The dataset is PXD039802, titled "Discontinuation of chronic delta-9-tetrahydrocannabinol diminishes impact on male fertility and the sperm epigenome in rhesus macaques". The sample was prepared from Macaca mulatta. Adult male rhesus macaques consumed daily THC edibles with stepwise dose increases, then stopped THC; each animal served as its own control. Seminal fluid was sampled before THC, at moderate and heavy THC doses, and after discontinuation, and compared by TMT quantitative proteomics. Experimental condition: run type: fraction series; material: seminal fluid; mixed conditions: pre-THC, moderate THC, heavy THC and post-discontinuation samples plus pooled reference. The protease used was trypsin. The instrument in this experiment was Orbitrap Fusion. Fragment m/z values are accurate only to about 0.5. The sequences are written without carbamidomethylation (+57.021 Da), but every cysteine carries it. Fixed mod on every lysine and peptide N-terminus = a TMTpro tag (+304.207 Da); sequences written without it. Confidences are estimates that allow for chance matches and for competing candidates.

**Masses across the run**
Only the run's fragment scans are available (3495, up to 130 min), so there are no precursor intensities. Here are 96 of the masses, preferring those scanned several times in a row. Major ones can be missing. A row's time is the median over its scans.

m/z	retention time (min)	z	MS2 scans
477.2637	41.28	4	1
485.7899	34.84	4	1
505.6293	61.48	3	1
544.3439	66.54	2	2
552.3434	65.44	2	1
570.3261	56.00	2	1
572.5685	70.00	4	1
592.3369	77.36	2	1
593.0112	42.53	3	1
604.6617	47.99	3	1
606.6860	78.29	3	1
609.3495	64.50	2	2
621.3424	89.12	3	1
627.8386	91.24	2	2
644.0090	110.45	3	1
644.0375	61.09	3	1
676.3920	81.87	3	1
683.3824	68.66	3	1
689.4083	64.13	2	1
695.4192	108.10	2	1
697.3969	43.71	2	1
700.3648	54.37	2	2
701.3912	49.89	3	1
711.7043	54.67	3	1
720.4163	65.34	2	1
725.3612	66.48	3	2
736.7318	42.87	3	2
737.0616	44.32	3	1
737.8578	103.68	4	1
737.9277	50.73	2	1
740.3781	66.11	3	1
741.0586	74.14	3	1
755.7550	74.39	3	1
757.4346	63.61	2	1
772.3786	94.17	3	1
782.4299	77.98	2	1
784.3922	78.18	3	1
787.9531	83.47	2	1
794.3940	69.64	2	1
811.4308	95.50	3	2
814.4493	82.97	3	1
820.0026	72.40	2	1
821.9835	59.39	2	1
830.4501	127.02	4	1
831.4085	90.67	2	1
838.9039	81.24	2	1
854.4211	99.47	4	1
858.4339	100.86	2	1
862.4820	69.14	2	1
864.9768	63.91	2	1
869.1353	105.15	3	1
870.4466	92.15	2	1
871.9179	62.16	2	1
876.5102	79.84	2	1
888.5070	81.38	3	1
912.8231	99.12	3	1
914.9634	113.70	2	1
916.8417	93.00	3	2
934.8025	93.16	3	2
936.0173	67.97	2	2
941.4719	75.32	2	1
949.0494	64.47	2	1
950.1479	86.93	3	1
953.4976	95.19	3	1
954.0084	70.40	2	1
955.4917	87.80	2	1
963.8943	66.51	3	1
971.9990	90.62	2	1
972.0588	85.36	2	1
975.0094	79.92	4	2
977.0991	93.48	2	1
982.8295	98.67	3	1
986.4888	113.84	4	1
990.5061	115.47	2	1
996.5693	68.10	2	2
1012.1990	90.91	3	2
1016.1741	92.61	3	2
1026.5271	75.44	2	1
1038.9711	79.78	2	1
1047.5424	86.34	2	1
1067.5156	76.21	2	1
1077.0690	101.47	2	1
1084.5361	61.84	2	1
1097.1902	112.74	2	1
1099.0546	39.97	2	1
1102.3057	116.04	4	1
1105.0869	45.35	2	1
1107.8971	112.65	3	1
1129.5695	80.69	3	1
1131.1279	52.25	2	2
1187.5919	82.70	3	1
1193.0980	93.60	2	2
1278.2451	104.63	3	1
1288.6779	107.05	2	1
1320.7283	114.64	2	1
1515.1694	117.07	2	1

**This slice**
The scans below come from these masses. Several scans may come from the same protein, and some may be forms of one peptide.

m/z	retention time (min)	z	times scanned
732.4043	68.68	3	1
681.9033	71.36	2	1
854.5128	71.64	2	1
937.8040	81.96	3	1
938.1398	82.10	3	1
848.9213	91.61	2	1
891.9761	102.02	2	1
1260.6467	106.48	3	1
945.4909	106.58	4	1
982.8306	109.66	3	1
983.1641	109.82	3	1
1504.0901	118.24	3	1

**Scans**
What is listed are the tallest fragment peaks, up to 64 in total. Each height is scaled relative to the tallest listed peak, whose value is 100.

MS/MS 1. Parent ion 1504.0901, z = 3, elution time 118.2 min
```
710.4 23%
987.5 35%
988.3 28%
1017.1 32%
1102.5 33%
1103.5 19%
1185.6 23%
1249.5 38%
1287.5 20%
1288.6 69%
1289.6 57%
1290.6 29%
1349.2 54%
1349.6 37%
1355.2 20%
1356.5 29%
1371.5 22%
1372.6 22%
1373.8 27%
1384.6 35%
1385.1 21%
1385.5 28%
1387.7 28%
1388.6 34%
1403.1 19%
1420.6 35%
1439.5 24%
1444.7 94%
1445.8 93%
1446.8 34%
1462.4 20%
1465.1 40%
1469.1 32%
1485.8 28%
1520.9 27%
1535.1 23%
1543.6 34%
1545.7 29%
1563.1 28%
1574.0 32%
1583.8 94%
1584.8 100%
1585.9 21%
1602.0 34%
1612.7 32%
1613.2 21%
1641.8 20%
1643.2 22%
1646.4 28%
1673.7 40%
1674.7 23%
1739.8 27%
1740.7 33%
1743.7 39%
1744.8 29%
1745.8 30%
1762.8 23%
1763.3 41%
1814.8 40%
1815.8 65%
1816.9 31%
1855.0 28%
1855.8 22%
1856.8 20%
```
Best candidate: IQAEHSESGQLVGVDLNTGEPMVAAEVGVWDNYCVK [probable]
Explained peaks:
* 710.4 = y3
* 987.5 = y5
* 988.3 = y5 isotope
* 1102.5 = y6
* 1103.5 = y6 isotope
* 1185.6 = b20++
* 1288.6 = y7
* 1289.6 = y7 isotope
* 1371.5 = b10
* 1372.6 = b10 isotope
* 1384.6 = b24++
* 1387.7 = y8
* 1444.7 = y9
* 1445.8 = y9 isotope
* 1583.8 = b12
* 1584.8 = b12 isotope
* 1739.8 = b14
* 1740.7 = b14 isotope
* 1743.7 = y12
* 1744.8 = y12 isotope
* 1762.8 = b31++
* 1814.8 = y13
* 1855.0 = b15

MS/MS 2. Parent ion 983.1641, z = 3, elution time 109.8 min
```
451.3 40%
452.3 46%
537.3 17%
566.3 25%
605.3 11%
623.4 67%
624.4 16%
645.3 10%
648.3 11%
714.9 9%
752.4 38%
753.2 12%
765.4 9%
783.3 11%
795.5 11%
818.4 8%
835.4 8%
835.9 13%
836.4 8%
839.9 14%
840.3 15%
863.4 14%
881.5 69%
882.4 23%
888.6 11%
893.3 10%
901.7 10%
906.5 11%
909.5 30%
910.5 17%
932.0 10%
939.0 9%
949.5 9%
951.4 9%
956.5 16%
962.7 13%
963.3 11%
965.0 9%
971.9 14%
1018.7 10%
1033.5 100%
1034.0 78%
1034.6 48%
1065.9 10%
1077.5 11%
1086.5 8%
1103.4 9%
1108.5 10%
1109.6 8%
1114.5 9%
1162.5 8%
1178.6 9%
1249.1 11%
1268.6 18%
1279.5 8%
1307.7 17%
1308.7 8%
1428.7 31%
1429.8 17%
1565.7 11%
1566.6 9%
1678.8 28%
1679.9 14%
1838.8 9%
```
Best candidate: FPVFNPATEEELCQVEEGDK as its M+1 isotope [confident]
Explained peaks:
* 451.3 = y1
* 452.3 = b1
* 566.3 = y2
* 605.3 = y3-H2O
* 623.4 = y3
* 624.4 = y3 isotope
* 648.3 = b3
* 752.4 = y4
* 783.3 = b11++
* 795.5 = b4
* 839.9 = b12++
* 863.4 = y5-H2O
* 881.5 = y5
* 882.4 = y5 isotope
* 909.5 = b5
* 910.5 = b5 isotope
* 1033.5 = b15++
* 1077.5 = b7
* 1108.5 = y7
* 1109.6 = y7 isotope
* 1162.5 = b17++
* 1178.6 = b8
* 1268.6 = y8
* 1307.7 = b9
* 1308.7 = b9 isotope
* 1565.7 = b11
* 1566.6 = b11 isotope
* 1678.8 = b12
* 1679.9 = b12 isotope
* 1838.8 = b13

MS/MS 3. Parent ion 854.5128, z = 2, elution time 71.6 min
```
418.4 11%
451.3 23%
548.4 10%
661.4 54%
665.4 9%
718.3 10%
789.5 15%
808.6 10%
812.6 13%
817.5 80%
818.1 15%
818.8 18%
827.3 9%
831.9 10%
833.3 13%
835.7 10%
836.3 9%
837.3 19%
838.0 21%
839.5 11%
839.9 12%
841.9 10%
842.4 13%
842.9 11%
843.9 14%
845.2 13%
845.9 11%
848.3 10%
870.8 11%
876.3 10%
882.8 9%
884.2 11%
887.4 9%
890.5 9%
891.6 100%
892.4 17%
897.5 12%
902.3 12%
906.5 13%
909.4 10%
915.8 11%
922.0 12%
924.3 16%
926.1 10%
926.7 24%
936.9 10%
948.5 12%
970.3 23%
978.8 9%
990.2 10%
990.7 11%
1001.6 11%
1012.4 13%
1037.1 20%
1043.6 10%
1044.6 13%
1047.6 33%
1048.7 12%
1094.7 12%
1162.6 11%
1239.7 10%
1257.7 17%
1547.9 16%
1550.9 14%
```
Best candidate: LQDGVPETIK [confident]
Explained peaks:
* 418.4 = b1
* 451.3 = y1
* 661.4 = b3
* 665.4 = y3
* 718.3 = b4
* 817.5 = b5
* 891.6 = y5
* 892.4 = y5 isotope
* 897.5 = b6-NH3
* 990.7 = y6
* 1043.6 = b7
* 1047.6 = y7
* 1048.7 = y7 isotope
* 1162.6 = y8
* 1239.7 = b9-H2O
* 1257.7 = b9

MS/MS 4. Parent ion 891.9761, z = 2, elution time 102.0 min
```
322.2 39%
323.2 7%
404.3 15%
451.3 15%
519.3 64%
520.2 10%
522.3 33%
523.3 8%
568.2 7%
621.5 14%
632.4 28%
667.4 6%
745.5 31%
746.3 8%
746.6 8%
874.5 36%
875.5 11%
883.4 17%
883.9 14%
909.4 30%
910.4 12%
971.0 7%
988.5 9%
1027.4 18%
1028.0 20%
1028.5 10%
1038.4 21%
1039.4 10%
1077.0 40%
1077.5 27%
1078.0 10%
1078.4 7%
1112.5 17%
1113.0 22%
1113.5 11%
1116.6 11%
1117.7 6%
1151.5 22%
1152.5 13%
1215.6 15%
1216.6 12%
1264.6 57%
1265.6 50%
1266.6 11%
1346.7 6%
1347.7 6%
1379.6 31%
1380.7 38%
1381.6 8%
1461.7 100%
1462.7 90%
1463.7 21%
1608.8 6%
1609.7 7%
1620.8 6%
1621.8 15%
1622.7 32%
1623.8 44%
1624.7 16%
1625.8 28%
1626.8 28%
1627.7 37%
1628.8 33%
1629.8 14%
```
Best candidate: VDIIENQVMDFR [confident]
Explained peaks:
* 322.2 = y2
* 404.3 = b1
* 519.3 = b2
* 520.2 = b2 isotope
* 568.2 = y4
* 632.4 = b3
* 667.4 = y5
* 745.5 = b4
* 746.3 = b4 isotope
* 874.5 = b5
* 875.5 = b5 isotope
* 883.9 = p-NH3++
* 909.4 = y7
* 910.4 = y7 isotope
* 988.5 = b6
* 1038.4 = y8
* 1039.4 = y8 isotope
* 1116.6 = b7
* 1117.7 = b7 isotope
* 1151.5 = y9
* 1152.5 = y9 isotope
* 1215.6 = b8
* 1216.6 = b8 isotope
* 1264.6 = y10
* 1265.6 = y10 isotope
* 1346.7 = b9
* 1347.7 = b9 isotope
* 1379.6 = y11
* 1461.7 = b10
* 1462.7 = b10 isotope
* 1608.8 = b11
* 1609.7 = b11 isotope

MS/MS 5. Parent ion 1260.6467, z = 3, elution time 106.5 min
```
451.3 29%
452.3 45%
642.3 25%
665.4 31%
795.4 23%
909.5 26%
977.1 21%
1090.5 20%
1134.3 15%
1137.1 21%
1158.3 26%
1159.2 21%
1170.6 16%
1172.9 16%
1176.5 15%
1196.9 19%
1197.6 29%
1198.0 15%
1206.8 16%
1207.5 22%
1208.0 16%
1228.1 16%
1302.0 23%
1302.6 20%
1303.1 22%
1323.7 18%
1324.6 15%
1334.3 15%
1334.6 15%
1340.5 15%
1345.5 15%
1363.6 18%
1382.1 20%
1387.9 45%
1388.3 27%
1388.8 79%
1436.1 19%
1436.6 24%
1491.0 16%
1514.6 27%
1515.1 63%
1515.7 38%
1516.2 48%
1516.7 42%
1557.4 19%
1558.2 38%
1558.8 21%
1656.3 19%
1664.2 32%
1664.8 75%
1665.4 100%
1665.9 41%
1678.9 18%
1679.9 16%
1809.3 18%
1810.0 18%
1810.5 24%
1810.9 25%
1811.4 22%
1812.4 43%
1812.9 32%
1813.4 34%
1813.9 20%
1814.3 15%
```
Best candidate: FPVFNPATEEELCQ[Deamidated]VEEGDKADVDK [likely]
Explained peaks:
* 451.3 = y1
* 452.3 = b1
* 665.4 = y3
* 795.4 = b4
* 909.5 = b5
* 1172.9 = y15++
* 1228.1 = y16-H2O++
* 1302.0 = y17++
* 1387.9 = y19++
* 1436.1 = y20++
* 1558.2 = b22++
* 1664.8 = y24++
* 1678.9 = b12
* 1679.9 = b12 isotope
* 1812.9 = y11

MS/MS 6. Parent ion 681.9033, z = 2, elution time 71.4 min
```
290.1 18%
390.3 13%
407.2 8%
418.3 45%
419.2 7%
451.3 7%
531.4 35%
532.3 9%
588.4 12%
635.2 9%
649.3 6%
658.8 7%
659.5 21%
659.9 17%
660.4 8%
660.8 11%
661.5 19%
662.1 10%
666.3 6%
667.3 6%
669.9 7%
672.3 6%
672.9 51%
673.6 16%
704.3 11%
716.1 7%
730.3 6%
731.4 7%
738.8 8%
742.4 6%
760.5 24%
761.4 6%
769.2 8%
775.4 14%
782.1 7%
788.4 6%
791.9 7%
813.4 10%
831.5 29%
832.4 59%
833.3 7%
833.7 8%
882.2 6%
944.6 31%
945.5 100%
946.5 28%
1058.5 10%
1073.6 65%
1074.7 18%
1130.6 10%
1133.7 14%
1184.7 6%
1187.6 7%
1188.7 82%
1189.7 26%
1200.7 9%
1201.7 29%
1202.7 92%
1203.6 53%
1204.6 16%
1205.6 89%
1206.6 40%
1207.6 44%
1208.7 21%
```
Best candidate: LLGATAIEDR [confident]
Explained peaks:
* 290.1 = y2
* 390.3 = a1
* 418.3 = b1
* 531.4 = b2
* 588.4 = b3
* 659.5 = b4
* 672.9 = p-H2O++
* 704.3 = y6
* 742.4 = b5-H2O
* 760.5 = b5
* 761.4 = b5 isotope
* 775.4 = y7
* 813.4 = b6-H2O
* 831.5 = b6
* 832.4 = y8
* 833.3 = y8 isotope
* 944.6 = b7
* 945.5 = y9
* 946.5 = y9 isotope
* 1073.6 = b8
* 1074.7 = b8 isotope
* 1188.7 = b9
* 1189.7 = b9 isotope

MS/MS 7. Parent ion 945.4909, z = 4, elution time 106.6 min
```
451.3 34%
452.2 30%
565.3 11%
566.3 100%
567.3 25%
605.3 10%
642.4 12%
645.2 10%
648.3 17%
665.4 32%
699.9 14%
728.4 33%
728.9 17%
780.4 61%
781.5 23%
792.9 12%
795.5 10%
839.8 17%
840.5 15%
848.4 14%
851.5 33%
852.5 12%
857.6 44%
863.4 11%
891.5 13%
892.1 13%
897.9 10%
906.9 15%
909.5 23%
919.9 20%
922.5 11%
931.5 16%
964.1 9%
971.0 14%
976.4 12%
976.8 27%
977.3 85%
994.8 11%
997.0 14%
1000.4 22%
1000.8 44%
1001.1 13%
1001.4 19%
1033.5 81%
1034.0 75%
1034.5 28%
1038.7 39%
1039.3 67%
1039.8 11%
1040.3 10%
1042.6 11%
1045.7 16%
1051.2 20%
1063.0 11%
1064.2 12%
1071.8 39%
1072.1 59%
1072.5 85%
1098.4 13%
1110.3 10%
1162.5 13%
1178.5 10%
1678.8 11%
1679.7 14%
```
Best candidate: FPVFNPATEEELCQVEEGDKADVDK [confident]
Explained peaks:
* 451.3 = y1
* 566.3 = y2
* 567.3 = y2 isotope
* 665.4 = y3
* 728.4 = y8++
* 780.4 = y4
* 781.5 = y4 isotope
* 792.9 = y9++
* 795.5 = b4
* 839.8 = b12++
* 851.5 = y5
* 852.5 = y5 isotope
* 857.6 = y10++
* 891.5 = b5-H2O
* 906.9 = y11++
* 909.5 = b5
* 919.9 = b13++
* 971.0 = y12++
* 1033.5 = b15++
* 1051.2 = y13++
* 1162.5 = b17++
* 1178.5 = b8
* 1678.8 = b12
* 1679.7 = b12 isotope

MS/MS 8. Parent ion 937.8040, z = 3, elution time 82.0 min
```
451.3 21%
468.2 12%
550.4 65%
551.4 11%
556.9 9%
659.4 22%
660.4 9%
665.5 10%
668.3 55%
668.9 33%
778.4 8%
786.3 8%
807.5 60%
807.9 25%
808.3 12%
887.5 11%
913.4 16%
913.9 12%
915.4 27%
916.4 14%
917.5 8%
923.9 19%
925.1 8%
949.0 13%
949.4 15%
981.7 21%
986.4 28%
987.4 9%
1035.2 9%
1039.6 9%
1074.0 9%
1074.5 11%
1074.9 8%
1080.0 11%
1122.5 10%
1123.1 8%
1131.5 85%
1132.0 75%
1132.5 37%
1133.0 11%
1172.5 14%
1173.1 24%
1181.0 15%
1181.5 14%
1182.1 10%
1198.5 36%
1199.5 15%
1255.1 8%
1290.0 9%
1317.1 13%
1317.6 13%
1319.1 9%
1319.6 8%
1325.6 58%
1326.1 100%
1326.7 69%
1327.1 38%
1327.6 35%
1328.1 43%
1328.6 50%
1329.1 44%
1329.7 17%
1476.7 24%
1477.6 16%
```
Best candidate: YTCGEAPDYDRSQWLDVK [confident]
Explained peaks:
* 451.3 = y1
* 468.2 = b1
* 550.4 = y2
* 551.4 = y2 isotope
* 665.5 = y3
* 668.3 = y8++
* 778.4 = y4
* 786.3 = b4
* 807.5 = y10++
* 913.4 = y12++
* 915.4 = b5
* 916.4 = b5 isotope
* 949.0 = y13++
* 986.4 = b6
* 987.4 = b6 isotope
* 1074.0 = b15++
* 1122.5 = y16++ or b16-H2O++
* 1131.5 = b16++
* 1181.0 = b17++
* 1198.5 = b8
* 1199.5 = b8 isotope
* 1476.7 = b10
* 1477.6 = b10 isotope

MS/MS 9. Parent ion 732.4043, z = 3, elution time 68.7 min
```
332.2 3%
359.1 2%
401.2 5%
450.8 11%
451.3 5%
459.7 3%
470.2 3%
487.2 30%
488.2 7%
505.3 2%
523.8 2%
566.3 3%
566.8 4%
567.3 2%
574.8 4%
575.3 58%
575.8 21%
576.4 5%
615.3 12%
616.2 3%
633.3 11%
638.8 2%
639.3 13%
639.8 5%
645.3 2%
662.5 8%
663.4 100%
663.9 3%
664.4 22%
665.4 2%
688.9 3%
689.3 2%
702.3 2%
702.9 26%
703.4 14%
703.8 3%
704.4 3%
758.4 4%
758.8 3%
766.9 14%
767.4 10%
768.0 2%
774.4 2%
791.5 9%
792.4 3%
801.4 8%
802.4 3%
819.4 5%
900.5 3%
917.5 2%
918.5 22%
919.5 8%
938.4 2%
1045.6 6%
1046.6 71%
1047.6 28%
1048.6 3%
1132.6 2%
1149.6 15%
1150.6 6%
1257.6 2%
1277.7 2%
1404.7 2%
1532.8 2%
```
Best candidate: no reliable match

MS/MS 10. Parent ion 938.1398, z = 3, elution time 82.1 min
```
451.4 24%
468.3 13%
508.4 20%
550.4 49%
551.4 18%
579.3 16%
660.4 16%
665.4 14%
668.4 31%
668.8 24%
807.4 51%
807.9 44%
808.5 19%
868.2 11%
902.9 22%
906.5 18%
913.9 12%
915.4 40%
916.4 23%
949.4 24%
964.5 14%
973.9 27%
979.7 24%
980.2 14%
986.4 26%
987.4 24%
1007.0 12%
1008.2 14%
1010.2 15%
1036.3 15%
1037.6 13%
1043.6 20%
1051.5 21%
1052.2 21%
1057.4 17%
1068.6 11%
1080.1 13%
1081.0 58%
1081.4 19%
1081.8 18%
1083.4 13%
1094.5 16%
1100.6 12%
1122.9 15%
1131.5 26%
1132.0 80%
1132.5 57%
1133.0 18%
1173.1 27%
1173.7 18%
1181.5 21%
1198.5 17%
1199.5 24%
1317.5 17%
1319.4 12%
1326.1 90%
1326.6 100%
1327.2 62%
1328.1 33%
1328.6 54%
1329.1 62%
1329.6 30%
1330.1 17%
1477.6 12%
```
Best candidate: YTCGEAPDYDRSQ[Deamidated]WLDVK [possible] or YTCGEAPDYDRSQWLDVK as its M+1 isotope [possible]
Explained peaks (first sequence):
* 451.4 = y1
* 468.3 = b1
* 550.4 = y2
* 551.4 = y2 isotope
* 665.4 = y3
* 668.8 = y8++
* 807.9 = y10++
* 913.9 = y12++
* 915.4 = b5
* 916.4 = b5 isotope
* 949.4 = y13++
* 964.5 = y5
* 986.4 = b6
* 1083.4 = b7
* 1122.9 = y16++ or b16-H2O++
* 1132.0 = b16++
* 1181.5 = b17++
* 1198.5 = b8

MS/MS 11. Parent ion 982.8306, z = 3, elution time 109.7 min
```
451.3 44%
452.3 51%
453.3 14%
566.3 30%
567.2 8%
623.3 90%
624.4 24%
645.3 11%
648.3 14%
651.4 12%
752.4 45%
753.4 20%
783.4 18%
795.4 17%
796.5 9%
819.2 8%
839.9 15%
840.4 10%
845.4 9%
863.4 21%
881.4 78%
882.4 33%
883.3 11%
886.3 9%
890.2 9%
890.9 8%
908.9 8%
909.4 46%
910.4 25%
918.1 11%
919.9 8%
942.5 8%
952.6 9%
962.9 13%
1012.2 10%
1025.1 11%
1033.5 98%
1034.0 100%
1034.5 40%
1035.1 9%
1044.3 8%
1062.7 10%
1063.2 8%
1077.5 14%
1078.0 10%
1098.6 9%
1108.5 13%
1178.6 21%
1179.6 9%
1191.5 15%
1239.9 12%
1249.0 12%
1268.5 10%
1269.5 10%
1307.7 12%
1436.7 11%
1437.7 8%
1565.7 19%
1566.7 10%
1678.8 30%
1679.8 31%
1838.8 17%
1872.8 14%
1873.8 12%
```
Against scan 7, this peptide measures about 832.46 Da lighter. Shared peaks include that scan's b4, b5, b8, b12, b12++, b13++, y1 and y2.
Best candidate: FPVFNPATEEELCQVEEGDK [confident]
Explained peaks:
* 451.3 = y1
* 452.3 = b1
* 453.3 = b1 isotope
* 566.3 = y2
* 567.2 = y2 isotope
* 623.3 = y3
* 624.4 = y3 isotope
* 648.3 = b3
* 752.4 = y4
* 753.4 = y4 isotope
* 783.4 = b11++
* 795.4 = b4
* 796.5 = b4 isotope
* 839.9 = b12++
* 863.4 = y5-H2O
* 881.4 = y5
* 882.4 = y5 isotope
* 909.4 = b5
* 910.4 = b5 isotope
* 919.9 = b13++
* 1034.0 = b15++
* 1077.5 = b7
* 1108.5 = y7
* 1178.6 = b8
* 1179.6 = b8 isotope
* 1249.0 = b19++
* 1268.5 = y8
* 1307.7 = b9
* 1436.7 = b10
* 1437.7 = b10 isotope
* 1565.7 = b11
* 1566.7 = b11 isotope
* 1678.8 = b12
* 1679.8 = b12 isotope
* 1838.8 = b13

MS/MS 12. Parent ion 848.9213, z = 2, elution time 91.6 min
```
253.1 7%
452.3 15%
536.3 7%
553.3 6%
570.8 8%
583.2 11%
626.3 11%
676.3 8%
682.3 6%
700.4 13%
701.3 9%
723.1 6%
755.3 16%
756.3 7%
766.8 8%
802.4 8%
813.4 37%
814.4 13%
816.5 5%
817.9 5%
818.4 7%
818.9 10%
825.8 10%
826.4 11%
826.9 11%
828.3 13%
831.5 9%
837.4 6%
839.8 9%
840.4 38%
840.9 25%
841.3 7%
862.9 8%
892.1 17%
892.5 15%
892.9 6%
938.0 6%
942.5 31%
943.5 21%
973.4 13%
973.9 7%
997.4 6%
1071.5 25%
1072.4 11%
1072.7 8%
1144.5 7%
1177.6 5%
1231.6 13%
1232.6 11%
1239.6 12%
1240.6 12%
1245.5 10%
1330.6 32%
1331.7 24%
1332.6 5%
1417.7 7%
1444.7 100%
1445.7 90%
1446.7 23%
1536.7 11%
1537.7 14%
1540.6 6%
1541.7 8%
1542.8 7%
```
Best candidate: FTFIEECVNPH [confident]
Explained peaks:
* 253.1 = y2
* 452.3 = b1
* 536.3 = b2-NH3
* 553.3 = b2
* 626.3 = y5
* 682.3 = b3-H2O
* 700.4 = b3
* 755.3 = y6
* 756.3 = y6 isotope
* 813.4 = b4
* 814.4 = b4 isotope
* 840.4 = p-H2O++
* 840.9 = p-NH3++
* 942.5 = b5
* 943.5 = b5 isotope
* 997.4 = y8
* 1071.5 = b6
* 1072.4 = b6 isotope
* 1144.5 = y9
* 1231.6 = b7
* 1232.6 = b7 isotope
* 1245.5 = y10
* 1330.6 = b8
* 1331.7 = b8 isotope
* 1444.7 = b9
* 1445.7 = b9 isotope
* 1541.7 = b10
* 1542.8 = b10 isotope

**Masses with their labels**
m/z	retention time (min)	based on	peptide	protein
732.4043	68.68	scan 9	not assigned	-
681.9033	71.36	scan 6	LLGATAIEDR	ATP8B3
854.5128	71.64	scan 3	LQDGVPETIK	ATP8B3
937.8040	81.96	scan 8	YTCGEAPDYDRSQWLDVK	GSTM3
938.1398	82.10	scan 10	YTCGEAPDYDRSQ[Deamidated]WLDVK (uncertain)	GSTM3
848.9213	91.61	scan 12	FTFIEECVNPH	CCT6B
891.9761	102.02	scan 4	VDIIENQVMDFR	GSTM3
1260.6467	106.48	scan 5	FPVFNPATEEELCQ[Deamidated]VEEGDKADVDK (uncertain)	ALDH1A1, if the peptide is right
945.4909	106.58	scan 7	FPVFNPATEEELCQVEEGDKADVDK	ALDH1A1
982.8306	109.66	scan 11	FPVFNPATEEELCQVEEGDK	ALDH1A1
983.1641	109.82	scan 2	FPVFNPATEEELCQVEEGDK as its M+1 isotope	ALDH1A1
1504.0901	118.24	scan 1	IQAEHSESGQLVGVDLNTGEPMVAAEVGVWDNYCVK	a variant or close relative of CCT6B

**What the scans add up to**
- Scans 1 and 12: 2 peptides of Chaperonin containing TCP1 subunit 6B (CCT6B, A0A1D5QC11) or of its close relatives.
- Scans 2, 7 and 11: 2 peptides of aldehyde dehydrogenase (NAD(+)) (ALDH1A1, A0A5F7ZL92). These scans cover residues 64-88 of its 527 residues. Scan 5 may belong here too.
- Scans 3 and 6: 2 peptides of Phospholipid-transporting ATPase (ATP8B3, A0A1D5QUF3). These scans cover residues 733-752 of its 1307 residues.
- Scans 4, 8 and 10: 2 peptides of glutathione transferase (GSTM3, A0A5F8ATQ8). These scans cover residues 246-263 and 310-321 of its 434 residues.